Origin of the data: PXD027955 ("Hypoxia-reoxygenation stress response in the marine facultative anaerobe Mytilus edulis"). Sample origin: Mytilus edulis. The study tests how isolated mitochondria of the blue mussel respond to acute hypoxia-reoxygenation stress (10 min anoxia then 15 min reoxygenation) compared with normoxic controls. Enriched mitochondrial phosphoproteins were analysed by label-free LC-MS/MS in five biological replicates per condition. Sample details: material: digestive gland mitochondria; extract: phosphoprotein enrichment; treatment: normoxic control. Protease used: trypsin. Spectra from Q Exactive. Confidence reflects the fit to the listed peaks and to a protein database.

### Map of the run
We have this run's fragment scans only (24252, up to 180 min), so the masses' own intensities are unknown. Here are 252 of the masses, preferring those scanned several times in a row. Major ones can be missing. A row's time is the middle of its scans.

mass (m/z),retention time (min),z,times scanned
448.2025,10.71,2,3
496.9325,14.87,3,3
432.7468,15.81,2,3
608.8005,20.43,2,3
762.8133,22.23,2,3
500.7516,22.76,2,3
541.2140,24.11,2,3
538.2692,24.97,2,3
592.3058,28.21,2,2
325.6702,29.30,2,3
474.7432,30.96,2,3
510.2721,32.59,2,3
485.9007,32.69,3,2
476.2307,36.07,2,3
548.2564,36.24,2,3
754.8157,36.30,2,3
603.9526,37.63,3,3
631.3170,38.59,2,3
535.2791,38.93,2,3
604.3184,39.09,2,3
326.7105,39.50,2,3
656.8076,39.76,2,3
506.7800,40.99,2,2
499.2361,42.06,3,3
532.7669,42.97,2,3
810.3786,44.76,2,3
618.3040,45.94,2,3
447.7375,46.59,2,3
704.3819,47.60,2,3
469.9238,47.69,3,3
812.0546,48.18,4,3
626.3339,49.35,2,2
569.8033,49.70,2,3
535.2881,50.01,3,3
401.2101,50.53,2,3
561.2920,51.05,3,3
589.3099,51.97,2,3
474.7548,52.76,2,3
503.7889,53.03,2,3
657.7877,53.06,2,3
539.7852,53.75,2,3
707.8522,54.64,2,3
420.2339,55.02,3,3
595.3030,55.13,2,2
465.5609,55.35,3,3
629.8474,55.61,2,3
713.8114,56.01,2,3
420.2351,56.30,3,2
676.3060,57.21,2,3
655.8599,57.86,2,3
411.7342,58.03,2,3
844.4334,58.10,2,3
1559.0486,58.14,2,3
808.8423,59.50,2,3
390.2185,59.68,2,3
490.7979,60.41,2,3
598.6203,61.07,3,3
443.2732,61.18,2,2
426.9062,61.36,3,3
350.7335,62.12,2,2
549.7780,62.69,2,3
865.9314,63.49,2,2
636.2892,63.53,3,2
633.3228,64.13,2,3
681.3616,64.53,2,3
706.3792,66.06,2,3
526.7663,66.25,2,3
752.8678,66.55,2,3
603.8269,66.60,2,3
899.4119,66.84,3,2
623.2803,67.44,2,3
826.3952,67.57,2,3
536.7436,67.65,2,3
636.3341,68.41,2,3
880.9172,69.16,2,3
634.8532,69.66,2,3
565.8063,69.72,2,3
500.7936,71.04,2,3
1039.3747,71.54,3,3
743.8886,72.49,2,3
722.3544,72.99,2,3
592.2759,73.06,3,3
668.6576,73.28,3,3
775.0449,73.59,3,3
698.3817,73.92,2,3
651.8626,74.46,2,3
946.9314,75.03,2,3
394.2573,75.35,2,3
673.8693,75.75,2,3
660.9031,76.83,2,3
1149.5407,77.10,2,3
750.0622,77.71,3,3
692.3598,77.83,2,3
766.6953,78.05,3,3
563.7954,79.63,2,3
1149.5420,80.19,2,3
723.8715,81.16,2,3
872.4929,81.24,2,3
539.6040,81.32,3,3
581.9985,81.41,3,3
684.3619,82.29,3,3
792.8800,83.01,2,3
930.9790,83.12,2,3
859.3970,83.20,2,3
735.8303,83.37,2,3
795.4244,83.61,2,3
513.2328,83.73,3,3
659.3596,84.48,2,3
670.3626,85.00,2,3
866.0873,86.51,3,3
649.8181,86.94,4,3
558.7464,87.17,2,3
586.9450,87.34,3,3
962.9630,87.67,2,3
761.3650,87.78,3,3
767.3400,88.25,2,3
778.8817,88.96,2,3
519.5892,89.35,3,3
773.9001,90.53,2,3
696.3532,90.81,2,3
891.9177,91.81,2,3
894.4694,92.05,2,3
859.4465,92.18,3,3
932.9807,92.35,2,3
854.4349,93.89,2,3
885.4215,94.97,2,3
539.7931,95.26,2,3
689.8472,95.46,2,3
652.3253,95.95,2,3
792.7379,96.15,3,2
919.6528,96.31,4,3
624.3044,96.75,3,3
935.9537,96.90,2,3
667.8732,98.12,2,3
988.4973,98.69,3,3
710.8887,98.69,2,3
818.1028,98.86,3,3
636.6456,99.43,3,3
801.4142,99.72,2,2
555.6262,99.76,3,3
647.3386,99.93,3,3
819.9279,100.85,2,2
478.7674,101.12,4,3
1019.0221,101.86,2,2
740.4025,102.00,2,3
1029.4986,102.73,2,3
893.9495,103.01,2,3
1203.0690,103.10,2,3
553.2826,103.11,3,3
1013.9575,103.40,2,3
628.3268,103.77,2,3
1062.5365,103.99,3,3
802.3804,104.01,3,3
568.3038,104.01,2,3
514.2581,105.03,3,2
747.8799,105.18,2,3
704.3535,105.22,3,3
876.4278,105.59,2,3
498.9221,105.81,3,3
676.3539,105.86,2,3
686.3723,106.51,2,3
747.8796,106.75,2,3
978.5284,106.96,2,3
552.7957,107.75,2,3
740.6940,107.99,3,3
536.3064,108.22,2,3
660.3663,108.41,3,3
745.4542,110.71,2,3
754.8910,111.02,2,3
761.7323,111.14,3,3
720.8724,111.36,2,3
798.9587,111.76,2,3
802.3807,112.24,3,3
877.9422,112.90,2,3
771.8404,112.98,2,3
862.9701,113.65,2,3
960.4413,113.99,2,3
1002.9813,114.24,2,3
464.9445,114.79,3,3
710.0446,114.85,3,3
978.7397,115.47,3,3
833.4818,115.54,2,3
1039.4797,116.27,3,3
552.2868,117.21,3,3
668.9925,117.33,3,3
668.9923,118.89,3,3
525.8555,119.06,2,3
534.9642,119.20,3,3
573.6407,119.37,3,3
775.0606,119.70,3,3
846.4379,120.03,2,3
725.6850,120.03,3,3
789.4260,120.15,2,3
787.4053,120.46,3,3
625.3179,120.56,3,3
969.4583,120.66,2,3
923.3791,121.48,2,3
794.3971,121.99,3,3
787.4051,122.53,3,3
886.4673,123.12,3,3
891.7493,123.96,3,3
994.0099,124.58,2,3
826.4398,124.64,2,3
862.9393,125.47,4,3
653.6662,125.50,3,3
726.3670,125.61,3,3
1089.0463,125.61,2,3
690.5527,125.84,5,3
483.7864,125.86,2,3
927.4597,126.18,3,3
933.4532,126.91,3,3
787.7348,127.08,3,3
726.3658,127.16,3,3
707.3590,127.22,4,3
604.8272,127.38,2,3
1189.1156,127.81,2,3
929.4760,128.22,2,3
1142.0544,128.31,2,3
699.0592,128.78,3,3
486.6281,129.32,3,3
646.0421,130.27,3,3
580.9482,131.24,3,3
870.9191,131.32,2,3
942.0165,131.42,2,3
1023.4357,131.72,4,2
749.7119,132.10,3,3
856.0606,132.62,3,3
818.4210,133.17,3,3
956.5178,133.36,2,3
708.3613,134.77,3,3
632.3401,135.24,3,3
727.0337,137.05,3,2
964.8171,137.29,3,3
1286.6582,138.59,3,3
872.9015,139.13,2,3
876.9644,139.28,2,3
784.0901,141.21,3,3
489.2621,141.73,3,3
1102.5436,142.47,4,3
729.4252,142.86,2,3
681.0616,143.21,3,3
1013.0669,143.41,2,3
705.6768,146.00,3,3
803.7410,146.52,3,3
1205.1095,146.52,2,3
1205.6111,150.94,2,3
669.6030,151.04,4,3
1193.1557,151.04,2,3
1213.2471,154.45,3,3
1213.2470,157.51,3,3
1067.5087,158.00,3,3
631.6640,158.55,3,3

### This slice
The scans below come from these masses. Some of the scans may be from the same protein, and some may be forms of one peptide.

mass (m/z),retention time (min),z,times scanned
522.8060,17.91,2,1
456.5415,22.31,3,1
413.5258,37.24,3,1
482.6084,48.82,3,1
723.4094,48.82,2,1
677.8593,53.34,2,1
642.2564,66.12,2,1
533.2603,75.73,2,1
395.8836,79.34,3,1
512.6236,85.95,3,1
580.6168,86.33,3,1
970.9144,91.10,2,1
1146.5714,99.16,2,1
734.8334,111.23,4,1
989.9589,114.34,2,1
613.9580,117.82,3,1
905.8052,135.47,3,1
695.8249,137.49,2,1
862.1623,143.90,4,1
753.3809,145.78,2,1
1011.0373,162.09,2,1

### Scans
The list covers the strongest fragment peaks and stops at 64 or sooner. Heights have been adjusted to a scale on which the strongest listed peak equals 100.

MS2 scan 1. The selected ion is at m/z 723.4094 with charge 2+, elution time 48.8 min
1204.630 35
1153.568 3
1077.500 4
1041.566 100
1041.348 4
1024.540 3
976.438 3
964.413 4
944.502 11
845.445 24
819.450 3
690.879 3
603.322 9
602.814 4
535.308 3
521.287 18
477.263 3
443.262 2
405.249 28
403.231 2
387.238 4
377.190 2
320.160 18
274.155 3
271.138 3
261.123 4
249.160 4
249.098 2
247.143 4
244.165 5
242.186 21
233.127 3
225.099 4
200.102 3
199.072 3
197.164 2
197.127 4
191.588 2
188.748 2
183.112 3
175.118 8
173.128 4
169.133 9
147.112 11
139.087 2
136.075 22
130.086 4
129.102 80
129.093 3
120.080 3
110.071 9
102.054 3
Proposed peptides: {"LKYPVNQTVVER": "99%"}
Peak labels: 1041.566 -> y9 | 1204.630 -> y10 | 405.249 -> b3 | 845.445 -> y7 | 136.075 -> Y immonium | 242.186 -> b2 | 521.287 -> y9(2+) | 169.133 -> int(PV-CO) | 175.118 -> y1 | 197.127 -> int(PV) | 602.814 -> y10(2+) | 261.123 -> int(YP) | 387.238 -> b3-H2O | 233.127 -> int(YP-CO) | 1024.540 -> y9-NH3 | 102.054 -> E immonium | 403.231 -> y3

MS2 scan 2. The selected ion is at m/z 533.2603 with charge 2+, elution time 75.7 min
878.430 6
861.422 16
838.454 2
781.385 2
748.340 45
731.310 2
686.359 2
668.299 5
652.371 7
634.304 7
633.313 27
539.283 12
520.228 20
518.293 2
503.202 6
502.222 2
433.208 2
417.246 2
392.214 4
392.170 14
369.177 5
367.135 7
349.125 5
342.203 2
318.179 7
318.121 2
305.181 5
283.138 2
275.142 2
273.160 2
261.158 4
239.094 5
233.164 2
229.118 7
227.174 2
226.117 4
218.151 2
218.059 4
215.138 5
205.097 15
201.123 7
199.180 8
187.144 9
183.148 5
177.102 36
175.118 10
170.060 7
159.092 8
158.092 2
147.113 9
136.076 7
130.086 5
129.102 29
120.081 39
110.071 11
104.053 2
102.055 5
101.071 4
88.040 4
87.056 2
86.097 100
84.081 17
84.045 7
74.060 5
Proposed peptides: {"GFIDIQGC[Carbamidomethyl]R": "99%"}
Peak labels: 86.097 -> L/I immonium | 748.340 -> y6 | 120.081 -> F immonium | 177.102 -> a2 | 633.313 -> y5 | 520.228 -> y4 | 861.422 -> y7 | 205.097 -> b2 | 392.170 -> y3 | 175.118 -> y1 | 229.118 -> int(ID) | 318.179 -> b3 | 201.123 -> int(ID-CO) | 84.045 -> Q-NH3 immonium | 503.202 -> y4-NH3 | 101.071 -> Q immonium | 88.040 -> D immonium | 218.059 -> int(GC[Carbamidomethyl]) | 261.158 -> int(FI) | 502.222 -> y4-H2O | 233.164 -> int(FI-CO) | 158.092 -> y1-NH3 | 433.208 -> b4 | 731.310 -> y6-NH3 | 318.121 -> y2-NH3 | 342.203 -> int(IDI)

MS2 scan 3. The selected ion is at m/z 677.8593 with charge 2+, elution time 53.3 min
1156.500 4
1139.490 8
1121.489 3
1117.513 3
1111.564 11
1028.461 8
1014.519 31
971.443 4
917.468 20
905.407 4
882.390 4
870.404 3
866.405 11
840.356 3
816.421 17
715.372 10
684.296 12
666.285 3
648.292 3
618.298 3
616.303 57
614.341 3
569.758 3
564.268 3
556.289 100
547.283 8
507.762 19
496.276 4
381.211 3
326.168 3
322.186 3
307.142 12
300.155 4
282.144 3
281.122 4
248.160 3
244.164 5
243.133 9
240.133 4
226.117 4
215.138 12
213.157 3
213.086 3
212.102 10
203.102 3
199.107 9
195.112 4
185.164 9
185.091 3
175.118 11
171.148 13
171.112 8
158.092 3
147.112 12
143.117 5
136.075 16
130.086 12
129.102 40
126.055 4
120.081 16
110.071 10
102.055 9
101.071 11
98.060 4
Proposed peptides: {"LEPPTTVPSQER picked at isotope +1": "99%"}
Peak labels: 556.289 -> y10(2+) | 616.303 -> y5 | 1014.519 -> y9 | 917.468 -> y8 | 507.762 -> y9(2+) | 816.421 -> y7 | 215.138 -> a2 | 1111.564 -> y10 | 175.118 -> y1 | 101.071 -> Q immonium | 715.372 -> y6 | 199.107 -> int(PT) | 243.133 -> b2 | 102.055 -> E immonium | 547.283 -> y10-H2O(2+) | 171.112 -> int(PT-CO) | 195.112 -> int(PP) | 496.276 -> int(PPTTV) | 300.155 -> int(PTT) | 282.144 -> int(PTT-H2O) | 158.092 -> y1-NH3 | 203.102 -> int(TT) | 185.091 -> int(PS)

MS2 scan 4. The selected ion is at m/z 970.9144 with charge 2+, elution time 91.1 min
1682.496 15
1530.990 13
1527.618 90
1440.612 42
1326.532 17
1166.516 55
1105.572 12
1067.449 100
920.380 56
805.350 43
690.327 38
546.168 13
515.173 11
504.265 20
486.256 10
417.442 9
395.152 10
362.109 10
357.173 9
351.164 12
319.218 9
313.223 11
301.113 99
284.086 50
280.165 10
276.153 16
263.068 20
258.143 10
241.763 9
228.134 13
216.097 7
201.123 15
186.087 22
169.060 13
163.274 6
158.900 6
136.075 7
Proposed peptides: {"GQDISNC[Carbamidomethyl]VFDDADEVEK": "99%"}
Peak labels: 1067.449 -> y9 | 301.113 -> b3 | 1527.618 -> y13 | 920.380 -> y8 | 1166.516 -> y10 | 284.086 -> b3-NH3 | 805.350 -> y7 | 690.327 -> y6 | 186.087 -> b2 | 504.265 -> y4 | 276.153 -> y2 | 201.123 -> int(IS) | 169.060 -> b2-NH3 | 258.143 -> y2-H2O | 362.109 -> int(SNC[Carbamidomethyl]) | 486.256 -> y4-H2O | 357.173 -> int(QDI)

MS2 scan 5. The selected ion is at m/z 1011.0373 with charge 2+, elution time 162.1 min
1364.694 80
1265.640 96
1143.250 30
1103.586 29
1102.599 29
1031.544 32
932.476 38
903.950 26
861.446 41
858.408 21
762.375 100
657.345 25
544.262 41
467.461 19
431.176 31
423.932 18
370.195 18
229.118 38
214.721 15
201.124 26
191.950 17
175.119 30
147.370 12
Proposed peptides: {"DLSDLIVYAVAVPFDLDR": "99%"}
Peak labels: 762.375 -> y6 | 1265.640 -> y11 | 1364.694 -> y12 | 544.262 -> b5 | 861.446 -> y7 | 932.476 -> y8 | 229.118 -> b2 | 1031.544 -> y9 | 431.176 -> b4 | 175.119 -> y1 | 1102.599 -> y10 | 201.124 -> a2 | 657.345 -> b6

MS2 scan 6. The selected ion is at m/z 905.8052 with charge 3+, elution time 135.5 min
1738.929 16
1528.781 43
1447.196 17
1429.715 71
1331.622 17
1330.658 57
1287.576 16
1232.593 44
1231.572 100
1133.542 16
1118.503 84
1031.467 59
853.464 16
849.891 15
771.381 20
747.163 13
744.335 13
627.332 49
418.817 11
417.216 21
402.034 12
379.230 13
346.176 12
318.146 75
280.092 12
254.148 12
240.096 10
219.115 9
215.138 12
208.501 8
Proposed peptides: {"GLM[Oxidation]VVTGSESPIVVVLSGSMEPAFHR": "90%"}
Peak labels: 1231.572 -> y11 | 1118.503 -> y10 | 318.146 -> b3 | 1429.715 -> y13 | 1031.467 -> y9 | 1330.658 -> y12 | 627.332 -> y5 | 1528.781 -> y14 | 417.216 -> b4 | 1738.929 -> y16 | 346.176 -> int(M[Oxidation]VV) | 254.148 -> b3-CH4SO

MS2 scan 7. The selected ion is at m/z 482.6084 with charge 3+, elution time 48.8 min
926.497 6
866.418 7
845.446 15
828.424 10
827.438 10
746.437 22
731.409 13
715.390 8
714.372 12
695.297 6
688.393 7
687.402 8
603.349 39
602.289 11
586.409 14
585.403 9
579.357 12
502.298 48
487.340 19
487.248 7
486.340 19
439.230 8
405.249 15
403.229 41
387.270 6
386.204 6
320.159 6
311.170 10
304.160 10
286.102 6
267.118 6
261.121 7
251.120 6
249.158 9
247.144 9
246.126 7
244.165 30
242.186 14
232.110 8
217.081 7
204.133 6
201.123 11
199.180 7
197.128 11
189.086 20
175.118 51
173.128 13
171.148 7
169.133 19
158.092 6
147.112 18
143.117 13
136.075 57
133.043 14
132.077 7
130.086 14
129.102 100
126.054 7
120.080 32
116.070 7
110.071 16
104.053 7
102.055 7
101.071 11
Same neutral mass as scan 1, at another charge and at about the same time. The peaks in common include scan 1's b2, b3, y1, y3 and y7.
Proposed peptides: {"LKYPVNQTVVER": "99%"}
Peak labels: 136.075 -> Y immonium | 175.118 -> y1 | 502.298 -> b4 | 403.229 -> y3 | 603.349 -> y5 | 405.249 -> b3 | 845.446 -> y7 | 242.186 -> b2 | 731.409 -> y6 | 714.372 -> y6-NH3 | 101.071 -> Q immonium | 304.160 -> y2 | 311.170 -> int(PVN) | 828.424 -> y7-NH3 | 827.438 -> y7-H2O | 439.230 -> int(PVNQ) | 102.055 -> E immonium | 158.092 -> y1-NH3 | 926.497 -> b8-H2O | 386.204 -> y3-NH3

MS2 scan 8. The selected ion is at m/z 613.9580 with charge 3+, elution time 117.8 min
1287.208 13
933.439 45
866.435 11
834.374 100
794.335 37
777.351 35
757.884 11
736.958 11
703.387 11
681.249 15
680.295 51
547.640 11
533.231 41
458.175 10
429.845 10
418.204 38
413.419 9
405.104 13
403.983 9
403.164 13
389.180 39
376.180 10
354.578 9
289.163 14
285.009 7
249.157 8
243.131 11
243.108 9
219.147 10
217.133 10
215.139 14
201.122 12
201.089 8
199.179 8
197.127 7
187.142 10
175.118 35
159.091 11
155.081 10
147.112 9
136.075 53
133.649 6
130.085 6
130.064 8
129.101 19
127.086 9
Proposed peptides: {"IYDC[Carbamidomethyl]ELIVGPFDENR": "99%"}
Peak labels: 834.374 -> y7 | 136.075 -> Y immonium | 680.295 -> y5 | 933.439 -> y8 | 533.231 -> y4 | 389.180 -> y6(2+) | 418.204 -> y3 | 794.335 -> b6 | 175.118 -> y1 | 777.351 -> y6 | 681.249 -> b5 | 215.139 -> int(EL-CO) | 289.163 -> y2 | 403.164 -> int(C[Carbamidomethyl]EL) | 405.104 -> int(DC[Carbamidomethyl]E) | 243.131 -> int(EL) | 155.081 -> int(GP) | 127.086 -> int(GP-CO) | 249.157 -> a2 | 201.089 -> y3-NH3(2+)

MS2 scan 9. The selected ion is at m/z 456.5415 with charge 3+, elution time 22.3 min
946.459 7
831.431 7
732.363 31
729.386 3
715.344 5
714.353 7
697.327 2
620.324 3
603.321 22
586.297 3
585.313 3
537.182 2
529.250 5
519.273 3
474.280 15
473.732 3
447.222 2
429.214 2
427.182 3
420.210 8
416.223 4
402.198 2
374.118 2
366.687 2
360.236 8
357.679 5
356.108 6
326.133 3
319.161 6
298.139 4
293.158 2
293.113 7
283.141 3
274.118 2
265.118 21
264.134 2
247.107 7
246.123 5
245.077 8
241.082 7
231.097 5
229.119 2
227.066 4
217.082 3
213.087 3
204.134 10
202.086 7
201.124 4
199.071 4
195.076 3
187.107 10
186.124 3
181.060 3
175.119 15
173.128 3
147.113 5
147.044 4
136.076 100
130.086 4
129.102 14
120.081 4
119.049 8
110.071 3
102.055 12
Proposed peptides: {"YEEDVEENGKR": "99%"}
Peak labels: 136.076 -> Y immonium | 732.363 -> y6 | 603.321 -> y5 | 265.118 -> a2 | 175.119 -> y1 | 474.280 -> y4 | 102.055 -> E immonium | 360.236 -> y3 | 245.077 -> int(ED) | 293.113 -> b2 | 831.431 -> y7 | 714.353 -> y6-H2O | 946.459 -> y8 | 356.108 -> int(EED-H2O) | 715.344 -> y6-NH3 | 357.679 -> y6-H2O(2+) | 529.250 -> y9-H2O(2+) | 227.066 -> int(ED-H2O) | 201.124 -> int(VE-CO) | 416.223 -> y7(2+) | 186.124 -> int(GK) | 473.732 -> y8(2+) | 586.297 -> y5-NH3 | 217.082 -> int(ED-CO) | 585.313 -> y5-H2O | 537.182 -> b4 | 374.118 -> int(EED) | 366.687 -> y6(2+) | 293.158 -> y5-H2O(2+) | 229.119 -> int(VE)

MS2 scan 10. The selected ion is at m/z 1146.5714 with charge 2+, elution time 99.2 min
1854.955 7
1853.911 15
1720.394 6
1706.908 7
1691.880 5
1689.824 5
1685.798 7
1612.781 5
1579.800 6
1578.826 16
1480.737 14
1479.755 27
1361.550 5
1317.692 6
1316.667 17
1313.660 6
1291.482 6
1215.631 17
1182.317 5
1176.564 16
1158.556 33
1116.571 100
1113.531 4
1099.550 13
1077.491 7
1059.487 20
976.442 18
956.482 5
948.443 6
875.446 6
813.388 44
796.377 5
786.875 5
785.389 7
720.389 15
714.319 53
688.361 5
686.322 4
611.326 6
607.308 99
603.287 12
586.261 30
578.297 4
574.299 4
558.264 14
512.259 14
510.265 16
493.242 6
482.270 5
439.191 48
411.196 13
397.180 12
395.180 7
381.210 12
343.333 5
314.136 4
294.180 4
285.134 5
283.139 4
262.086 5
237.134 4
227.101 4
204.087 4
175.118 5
Proposed peptides: {"SDVHFQVYTVPANNLPESFK": "99%"}
Peak labels: 1116.571 -> y10 | 607.308 -> y5 | 714.319 -> b6 | 439.191 -> b4 | 813.388 -> b7 | 1158.556 -> b10-H2O | 586.261 -> b5 | 1479.755 -> y13 | 1059.487 -> b9-H2O | 976.442 -> b8 | 1215.631 -> y11 | 1316.667 -> y12 | 510.265 -> y4 | 1176.564 -> b10 | 1578.826 -> y14 | 720.389 -> y6 | 1853.911 -> y16 | 512.259 -> int(VHFQ) | 558.264 -> a5 | 1099.550 -> y10-NH3 | 411.196 -> a4 | 397.180 -> int(PANN) | 381.210 -> y3 | 785.389 -> a7 | 1077.491 -> b9 | 1706.908 -> y15 | 1685.798 -> b15 | 1689.824 -> y15-NH3 | 956.482 -> b17(2+) | 285.134 -> int(HF) | 796.377 -> b7-NH3 | 786.875 -> b14(2+) | 237.134 -> int(VH) | 686.322 -> a6 | 314.136 -> int(PES) | 283.139 -> int(PAN) | 227.101 -> int(PE) | 294.180 -> y2

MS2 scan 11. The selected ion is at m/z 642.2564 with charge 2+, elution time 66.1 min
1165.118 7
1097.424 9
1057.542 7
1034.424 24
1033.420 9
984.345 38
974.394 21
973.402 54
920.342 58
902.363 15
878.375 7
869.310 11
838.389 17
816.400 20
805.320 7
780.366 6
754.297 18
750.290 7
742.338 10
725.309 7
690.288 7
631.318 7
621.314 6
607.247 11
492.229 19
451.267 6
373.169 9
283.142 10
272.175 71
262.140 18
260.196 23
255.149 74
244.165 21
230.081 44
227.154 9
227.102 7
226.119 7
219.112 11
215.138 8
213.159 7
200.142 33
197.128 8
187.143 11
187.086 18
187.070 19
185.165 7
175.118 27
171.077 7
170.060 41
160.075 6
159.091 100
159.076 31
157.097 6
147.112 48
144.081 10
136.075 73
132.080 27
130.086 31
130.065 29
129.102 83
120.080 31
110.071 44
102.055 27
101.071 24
Proposed peptides: {"WLDDM[Oxidation]DTEDK": "99%"}
Peak labels: 159.091 -> W immonium | 129.102 -> y1-H2O | 272.175 -> a2 | 920.342 -> y8-CH4SO | 147.112 -> y1 | 984.345 -> y8 | 130.086 -> y1-NH3 | 102.055 -> E immonium | 492.229 -> y4 | 262.140 -> y2 | 754.297 -> y6 | 869.310 -> y7 | 607.247 -> y5 | 1097.424 -> y9 | 373.169 -> y3-H2O | 690.288 -> y6-CH4SO | 805.320 -> y7-CH4SO

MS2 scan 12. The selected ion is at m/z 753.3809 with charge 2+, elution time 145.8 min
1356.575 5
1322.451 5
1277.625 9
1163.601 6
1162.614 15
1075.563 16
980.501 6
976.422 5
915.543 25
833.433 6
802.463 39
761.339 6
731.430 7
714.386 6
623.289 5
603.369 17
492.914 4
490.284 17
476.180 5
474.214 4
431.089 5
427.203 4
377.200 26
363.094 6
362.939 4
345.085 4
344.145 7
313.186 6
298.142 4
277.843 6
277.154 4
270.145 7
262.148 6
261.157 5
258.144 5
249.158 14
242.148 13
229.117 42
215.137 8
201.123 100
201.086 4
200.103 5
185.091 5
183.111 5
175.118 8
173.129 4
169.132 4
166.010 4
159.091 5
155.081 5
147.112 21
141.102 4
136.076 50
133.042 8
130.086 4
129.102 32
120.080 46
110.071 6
Proposed peptides: {"DLDSC[Carbamidomethyl]LAQLLTEK": "99%"}
Peak labels: 201.123 -> a2 | 229.117 -> b2 | 802.463 -> y7 | 129.102 -> y1-H2O | 377.200 -> y3 | 915.543 -> y8 | 147.112 -> y1 | 603.369 -> y5 | 490.284 -> y4 | 1075.563 -> y9 | 1162.614 -> y10 | 242.148 -> int(QL) | 1277.625 -> y11 | 133.042 -> C(cam) immonium | 215.137 -> int(LT) | 731.430 -> y6 | 344.145 -> b3 | 363.094 -> int(DSC[Carbamidomethyl]) | 313.186 -> int(LAQ) | 714.386 -> y6-NH3 | 200.103 -> int(AQ) | 258.144 -> y2-H2O | 476.180 -> int(LDSC[Carbamidomethyl]) | 345.085 -> int(DSC[Carbamidomethyl]-H2O) | 130.086 -> y1-NH3

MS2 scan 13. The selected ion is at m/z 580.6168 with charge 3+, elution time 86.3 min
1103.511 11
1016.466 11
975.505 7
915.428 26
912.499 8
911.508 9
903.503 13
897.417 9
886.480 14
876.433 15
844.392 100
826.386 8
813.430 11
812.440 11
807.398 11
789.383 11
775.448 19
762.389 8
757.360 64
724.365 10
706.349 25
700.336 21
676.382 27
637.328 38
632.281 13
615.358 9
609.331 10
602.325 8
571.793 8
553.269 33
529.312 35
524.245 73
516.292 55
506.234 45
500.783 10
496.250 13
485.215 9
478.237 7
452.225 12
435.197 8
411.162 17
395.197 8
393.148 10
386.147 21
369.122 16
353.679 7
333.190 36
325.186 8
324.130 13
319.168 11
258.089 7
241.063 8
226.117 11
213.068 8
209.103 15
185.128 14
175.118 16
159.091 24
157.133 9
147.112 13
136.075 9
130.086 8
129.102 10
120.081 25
Proposed peptides: {"HADSLLSTASGFTNYR": "99%"}
Peak labels: 844.392 -> y7 | 524.245 -> b5 | 757.360 -> y6 | 506.234 -> b5-H2O | 637.328 -> b6 | 553.269 -> y4 | 915.428 -> y8 | 120.081 -> F immonium | 706.349 -> b7-H2O | 700.336 -> y5 | 411.162 -> b4 | 175.118 -> y1 | 209.103 -> b2 | 496.250 -> a5 | 324.130 -> b3 | 452.225 -> y3 | 319.168 -> b6(2+) | 807.398 -> b8-H2O | 1103.511 -> y10 | 1016.466 -> y9 | 724.365 -> b7 | 393.148 -> b4-H2O | 609.331 -> a6 | 136.075 -> Y immonium | 897.417 -> y8-H2O | 826.386 -> y7-H2O | 435.197 -> y3-NH3 | 353.679 -> b7-H2O(2+)

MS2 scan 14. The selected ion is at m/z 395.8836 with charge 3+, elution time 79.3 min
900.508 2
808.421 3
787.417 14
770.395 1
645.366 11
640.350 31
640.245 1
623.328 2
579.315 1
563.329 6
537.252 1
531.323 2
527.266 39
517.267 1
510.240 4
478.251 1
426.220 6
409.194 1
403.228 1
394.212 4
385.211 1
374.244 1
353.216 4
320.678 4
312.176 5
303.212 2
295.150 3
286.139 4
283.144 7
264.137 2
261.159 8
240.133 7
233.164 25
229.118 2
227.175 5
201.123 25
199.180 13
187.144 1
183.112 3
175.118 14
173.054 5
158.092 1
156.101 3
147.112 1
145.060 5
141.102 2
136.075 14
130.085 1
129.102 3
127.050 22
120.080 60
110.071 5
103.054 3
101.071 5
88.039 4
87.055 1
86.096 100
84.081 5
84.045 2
Proposed peptides: {"GDLLFLTNHR": "99%"}
Peak labels: 86.096 -> L/I immonium | 120.080 -> F immonium | 527.266 -> y4 | 640.350 -> y5 | 233.164 -> int(LF-CO) | 201.123 -> int(DL-CO) | 787.417 -> y6 | 175.118 -> y1 | 199.180 -> int(LL-CO) | 261.159 -> int(LF) | 426.220 -> y3 | 227.175 -> int(LL) | 312.176 -> y2 | 145.060 -> a2 | 173.054 -> b2 | 110.071 -> H immonium | 320.678 -> y5(2+) | 394.212 -> y6(2+) | 510.240 -> y4-NH3 | 88.039 -> D immonium | 286.139 -> b3 | 295.150 -> y2-NH3 | 623.328 -> y5-NH3 | 264.137 -> y4(2+) | 229.118 -> int(DL) | 900.508 -> y7 | 770.395 -> y6-NH3 | 409.194 -> y3-NH3 | 385.211 -> y6-H2O(2+) | 374.244 -> int(LLF) | 158.092 -> y1-NH3 | 87.055 -> N immonium

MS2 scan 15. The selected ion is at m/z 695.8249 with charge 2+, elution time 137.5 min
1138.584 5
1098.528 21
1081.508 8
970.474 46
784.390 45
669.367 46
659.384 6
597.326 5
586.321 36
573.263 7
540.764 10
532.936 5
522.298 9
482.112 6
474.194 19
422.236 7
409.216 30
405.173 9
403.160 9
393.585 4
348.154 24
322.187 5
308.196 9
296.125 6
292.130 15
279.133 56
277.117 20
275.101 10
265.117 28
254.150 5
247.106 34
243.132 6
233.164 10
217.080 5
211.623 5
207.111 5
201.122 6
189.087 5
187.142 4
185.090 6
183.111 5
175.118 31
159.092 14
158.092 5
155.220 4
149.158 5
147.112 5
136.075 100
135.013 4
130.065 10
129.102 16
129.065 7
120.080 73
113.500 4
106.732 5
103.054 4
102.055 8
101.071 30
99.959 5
Proposed peptides: {"EYQWDFLSFR": "99%"}
Peak labels: 136.075 -> Y immonium | 120.080 -> F immonium | 669.367 -> y5 | 970.474 -> y7 | 784.390 -> y6 | 175.118 -> y1 | 409.216 -> y3 | 101.071 -> Q immonium | 265.117 -> a2 | 1098.528 -> y8 | 159.092 -> W immonium | 540.764 -> y8-H2O(2+) | 275.101 -> b2-H2O | 522.298 -> y4 | 403.160 -> b3-H2O | 1081.508 -> y8-NH3 | 102.055 -> a1 | 201.122 -> int(LS) | 183.111 -> int(LS-H2O) | 322.187 -> y2 | 158.092 -> y1-NH3

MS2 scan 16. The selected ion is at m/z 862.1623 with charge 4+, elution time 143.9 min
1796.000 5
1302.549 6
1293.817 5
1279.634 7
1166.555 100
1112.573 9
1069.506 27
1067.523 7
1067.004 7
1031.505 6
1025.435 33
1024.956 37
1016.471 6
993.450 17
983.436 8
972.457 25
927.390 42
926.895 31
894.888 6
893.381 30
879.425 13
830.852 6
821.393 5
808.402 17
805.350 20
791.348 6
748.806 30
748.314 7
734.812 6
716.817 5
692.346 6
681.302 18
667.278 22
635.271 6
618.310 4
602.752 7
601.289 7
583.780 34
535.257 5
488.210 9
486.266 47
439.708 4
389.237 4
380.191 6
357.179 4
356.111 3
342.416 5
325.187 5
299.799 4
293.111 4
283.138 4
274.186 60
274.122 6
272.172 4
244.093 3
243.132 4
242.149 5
Proposed peptides: {"SREDIM[Oxidation]HGFDEYLDQLTVLPPGQWDPDVR picked at isotope +1": "98%"}
Peak labels: 1166.555 -> y10 | 274.186 -> y2 | 486.266 -> y4 | 927.390 -> b15(2+) M+1 | 1024.956 -> b17-H2O(2+) | 583.780 -> y10(2+) | 1025.435 -> b17-NH3(2+) | 926.895 -> b15(2+) | 748.806 -> b12(2+) | 1069.506 -> y9 | 972.457 -> y8 | 667.278 -> b11(2+) | 805.350 -> b13(2+) | 681.302 -> int(PPGQWD) | 488.210 -> b4 | 983.436 -> b16(2+) | 601.289 -> b5 | 602.752 -> b10(2+) | 1279.634 -> y11 | 380.191 -> int(PPGQ) | 821.393 -> b7-CH4SO | 535.257 -> y9(2+) | 242.149 -> int(QL) | 293.111 -> int(EY) | 357.179 -> int(LDQ) | 283.138 -> int(PGQ) | 244.093 -> int(DQ)

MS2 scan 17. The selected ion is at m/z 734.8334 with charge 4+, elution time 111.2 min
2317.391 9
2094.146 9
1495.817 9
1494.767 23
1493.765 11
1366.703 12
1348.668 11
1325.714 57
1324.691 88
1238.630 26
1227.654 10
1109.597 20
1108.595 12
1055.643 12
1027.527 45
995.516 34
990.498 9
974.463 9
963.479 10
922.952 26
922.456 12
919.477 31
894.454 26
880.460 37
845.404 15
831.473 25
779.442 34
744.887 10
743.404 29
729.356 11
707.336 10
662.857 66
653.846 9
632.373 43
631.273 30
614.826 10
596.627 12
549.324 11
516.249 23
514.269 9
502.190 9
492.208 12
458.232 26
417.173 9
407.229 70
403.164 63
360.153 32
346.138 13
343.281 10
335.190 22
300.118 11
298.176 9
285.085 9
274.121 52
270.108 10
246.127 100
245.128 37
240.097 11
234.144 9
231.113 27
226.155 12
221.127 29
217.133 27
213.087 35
Proposed peptides: {"C[Carbamidomethyl]IELDC[Carbamidomethyl]WDGPDSYPSIFHGHTLTSK picked at isotope +1": "99%"}
Peak labels: 246.127 -> a2 | 1324.691 -> y12 | 662.857 -> y12(2+) | 403.164 -> b3 | 274.121 -> b2 | 1027.527 -> y9 | 880.460 -> y8 | 213.087 -> int(PD) | 631.273 -> b5 | 743.404 -> y7 | 922.952 -> y17(2+) M+1 | 516.249 -> b4 | 335.190 -> y3 | 845.404 -> y15(2+) | 922.456 -> y17(2+) | 300.118 -> int(PDS) | 549.324 -> y5 | 1227.654 -> y11 | 270.108 -> int(DGP) | 653.846 -> y12-H2O(2+) | 298.176 -> int(PSI) | 234.144 -> y2 | 514.269 -> y9(2+)

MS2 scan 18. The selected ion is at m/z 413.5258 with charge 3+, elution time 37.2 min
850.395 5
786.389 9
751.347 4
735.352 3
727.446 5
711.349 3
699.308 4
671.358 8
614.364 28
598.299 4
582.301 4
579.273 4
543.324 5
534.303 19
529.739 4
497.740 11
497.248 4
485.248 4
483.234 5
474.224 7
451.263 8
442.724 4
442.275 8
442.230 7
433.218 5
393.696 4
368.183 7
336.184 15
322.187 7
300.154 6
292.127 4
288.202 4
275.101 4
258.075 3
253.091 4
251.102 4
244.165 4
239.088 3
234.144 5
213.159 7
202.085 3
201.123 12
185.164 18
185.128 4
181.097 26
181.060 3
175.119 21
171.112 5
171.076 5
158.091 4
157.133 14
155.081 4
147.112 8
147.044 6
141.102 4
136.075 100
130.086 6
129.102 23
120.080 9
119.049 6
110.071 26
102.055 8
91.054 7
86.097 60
Proposed peptides: {"YQPDHM[Oxidation]YLR": "99%"}
Peak labels: 136.075 -> Y immonium | 86.097 -> L/I immonium | 110.071 -> H immonium | 175.119 -> y1 | 534.303 -> y4-CH4SO | 336.184 -> y5-CH4SO(2+) | 786.389 -> y6-CH4SO | 671.358 -> y5-CH4SO | 451.263 -> y3 | 474.224 -> y7(2+) | 368.183 -> y5(2+) | 850.395 -> y6 | 292.127 -> b2 | 275.101 -> b2-NH3 | 158.091 -> y1-NH3 | 529.739 -> y8-NH3(2+) | 598.299 -> y4 | 288.202 -> y2 | 253.091 -> int(DH) | 735.352 -> y5
Probably mixed in: VLATPAVR, charge 2, m/z 413.76; its peaks: 213.159 -> b2 | 442.275 -> y4 | 543.324 -> y5 | 614.364 -> y6 | 727.446 -> y7

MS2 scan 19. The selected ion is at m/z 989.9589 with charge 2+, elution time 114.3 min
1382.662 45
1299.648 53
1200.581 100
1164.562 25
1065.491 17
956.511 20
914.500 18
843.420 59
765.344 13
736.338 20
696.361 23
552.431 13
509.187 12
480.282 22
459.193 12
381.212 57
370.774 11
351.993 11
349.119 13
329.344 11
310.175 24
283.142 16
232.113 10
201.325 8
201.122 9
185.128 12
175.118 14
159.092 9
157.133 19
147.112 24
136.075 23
Proposed peptides: {"AISNM[Oxidation]M[Oxidation]VDEIFSEVAYK": "99%"}
Peak labels: 1200.581 -> y10 | 843.420 -> y7 | 381.212 -> y3 | 1299.648 -> y11 | 147.112 -> y1 | 310.175 -> y2 | 136.075 -> Y immonium | 696.361 -> y6 | 480.282 -> y4 | 956.511 -> y8 | 157.133 -> a2 | 349.119 -> int(SNM[Oxidation]) | 185.128 -> b2 | 201.122 -> int(IS)

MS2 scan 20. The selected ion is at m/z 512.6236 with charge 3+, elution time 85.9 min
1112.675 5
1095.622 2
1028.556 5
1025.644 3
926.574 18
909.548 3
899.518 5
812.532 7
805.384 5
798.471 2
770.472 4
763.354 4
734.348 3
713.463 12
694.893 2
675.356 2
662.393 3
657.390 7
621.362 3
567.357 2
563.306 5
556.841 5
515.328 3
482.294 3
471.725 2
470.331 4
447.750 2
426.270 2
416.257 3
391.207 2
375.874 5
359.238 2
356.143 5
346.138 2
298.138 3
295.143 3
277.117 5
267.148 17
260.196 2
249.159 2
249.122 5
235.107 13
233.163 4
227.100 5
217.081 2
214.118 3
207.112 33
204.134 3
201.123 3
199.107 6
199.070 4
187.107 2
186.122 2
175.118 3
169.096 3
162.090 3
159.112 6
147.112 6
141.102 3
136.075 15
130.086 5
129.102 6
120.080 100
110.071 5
Proposed peptides: {"FFESVNVSRPLLK": "99%"}
Peak labels: 120.080 -> F immonium | 926.574 -> y8 | 267.148 -> a2 | 713.463 -> y6 | 812.532 -> y7 | 147.112 -> y1 | 129.102 -> y1-H2O | 159.112 -> int(SV-CO) | 805.384 -> b7-H2O | 1112.675 -> y10 | 249.122 -> int(FE-CO) | 277.117 -> int(FE) | 130.086 -> y1-NH3 | 556.841 -> y10(2+) | 199.070 -> int(ES-H2O) | 470.331 -> y4 | 214.118 -> int(VN) | 621.362 -> y11(2+) | 1025.644 -> y9 | 909.548 -> y8-NH3 | 169.096 -> int(SV-H2O) | 295.143 -> b2 | 186.122 -> int(VN-CO) | 187.107 -> int(SV) | 217.081 -> int(ES) | 260.196 -> y2 | 694.893 -> y12(2+)

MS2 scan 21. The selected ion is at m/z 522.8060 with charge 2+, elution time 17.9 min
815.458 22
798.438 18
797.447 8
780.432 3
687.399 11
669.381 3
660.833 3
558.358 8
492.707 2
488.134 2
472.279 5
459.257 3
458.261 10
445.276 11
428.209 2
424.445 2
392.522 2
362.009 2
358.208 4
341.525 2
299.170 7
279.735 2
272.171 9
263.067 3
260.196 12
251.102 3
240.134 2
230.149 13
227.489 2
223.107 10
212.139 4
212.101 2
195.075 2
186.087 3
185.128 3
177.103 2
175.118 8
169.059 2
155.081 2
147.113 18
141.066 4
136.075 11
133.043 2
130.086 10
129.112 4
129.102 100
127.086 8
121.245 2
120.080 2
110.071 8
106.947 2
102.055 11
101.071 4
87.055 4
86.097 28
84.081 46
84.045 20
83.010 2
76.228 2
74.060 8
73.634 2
Proposed peptides: {"TKQELGQLK": "99%"}
Peak labels: 129.102 -> y1-H2O | 84.081 -> K-NH3 immonium | 86.097 -> L/I immonium | 815.458 -> y7 | 84.045 -> E-H2O immonium | 147.113 -> y1 | 798.438 -> y7-NH3 | 230.149 -> b2 | 260.196 -> y2 | 687.399 -> y6 | 445.276 -> y4 | 102.055 -> E immonium | 130.086 -> y1-NH3 | 797.447 -> y7-H2O | 558.358 -> y5 | 74.060 -> a1 | 299.170 -> int(LGQ) | 472.279 -> y8(2+) | 212.139 -> b2-H2O | 358.208 -> b3 | 101.071 -> Q immonium

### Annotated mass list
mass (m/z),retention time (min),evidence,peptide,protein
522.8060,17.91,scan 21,TKQELGQLK,Phosphoinositide phospholipase C (A0A8S3U4V6)
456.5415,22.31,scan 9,YEEDVEENGKR,Anion exchange protein (A0A8S3R493)
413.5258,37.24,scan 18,YQPDHM[Oxidation]YLR,Anion exchange protein (A0A8S3R493)
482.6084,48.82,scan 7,LKYPVNQTVVER,Phosphoinositide phospholipase C (A0A8S3U4V6)
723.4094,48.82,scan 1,LKYPVNQTVVER,Phosphoinositide phospholipase C (A0A8S3U4V6)
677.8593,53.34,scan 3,LEPPTTVPSQER picked at isotope +1,Anion exchange protein (A0A8S3R493)
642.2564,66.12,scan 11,WLDDM[Oxidation]DTEDK,Anion exchange protein (A0A8S3R493)
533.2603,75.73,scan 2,GFIDIQGC[Carbamidomethyl]R,Phosphoinositide phospholipase C (A0A8S3U4V6)
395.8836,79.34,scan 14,GDLLFLTNHR,Signal peptidase complex catalytic subunit SEC11 (A0A8S3SJ12)
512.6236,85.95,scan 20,FFESVNVSRPLLK,CLIC2 (A0A8S3VMX2)
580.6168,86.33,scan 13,HADSLLSTASGFTNYR,O-acyltransferase (A0A8S3RTR6)
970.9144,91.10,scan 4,GQDISNC[Carbamidomethyl]VFDDADEVEK,CLIC2 (A0A8S3VMX2)
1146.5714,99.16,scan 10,SDVHFQVYTVPANNLPESFK,CLIC2 (A0A8S3VMX2)
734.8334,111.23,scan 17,C[Carbamidomethyl]IELDC[Carbamidomethyl]WDGPDSYPSIFHGHTLTSK picked at isotope +1,Phosphoinositide phospholipase C (A0A8S3U4V6)
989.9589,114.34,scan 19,AISNM[Oxidation]M[Oxidation]VDEIFSEVAYK,Anion exchange protein (A0A8S3R493)
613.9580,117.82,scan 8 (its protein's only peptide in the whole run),IYDC[Carbamidomethyl]ELIVGPFDENR,CUB domain-containing protein (A0A8S3SPM3) (rests on one peptide)
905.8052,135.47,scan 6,GLM[Oxidation]VVTGSESPIVVVLSGSMEPAFHR,Signal peptidase complex catalytic subunit SEC11 (A0A8S3SJ12)
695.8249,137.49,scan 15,EYQWDFLSFR,Anion exchange protein (A0A8S3R493)
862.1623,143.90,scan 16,SREDIM[Oxidation]HGFDEYLDQLTVLPPGQWDPDVR picked at isotope +1,Anion exchange protein (A0A8S3R493)
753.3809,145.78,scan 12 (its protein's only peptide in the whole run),DLDSC[Carbamidomethyl]LAQLLTEK,Actin (A0A8S3TYF4) (rests on one peptide)
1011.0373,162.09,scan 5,DLSDLIVYAVAVPFDLDR,Phosphoinositide phospholipase C (A0A8S3U4V6)

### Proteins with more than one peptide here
- Scans 1, 2, 5, 7, 17 and 21: 5 peptides of Phosphoinositide phospholipase C (MEDL_50967, A0A8S3U4V6). These scans cover residues 327-351, 579-587, 718-729, 844-852 and 919-936 of its 982 residues.
- Scans 3, 9, 11, 15, 16, 18 and 19: 7 peptides of Anion exchange protein (MEDL_18533, A0A8S3R493). These scans cover residues 68-78, 279-295, 298-338, 471-480, 849-857 and 916-925 of its 1028 residues.
- Scans 4, 10 and 20: 3 peptides of CLIC2 (MEDL_67841, A0A8S3VMX2). These scans cover residues 52-71 and 92-121 of its 278 residues.
- Scans 6 and 14: 2 peptides of Signal peptidase complex catalytic subunit SEC11 (MEDL_33669, A0A8S3SJ12). These scans cover residues 41-76 of its 168 residues.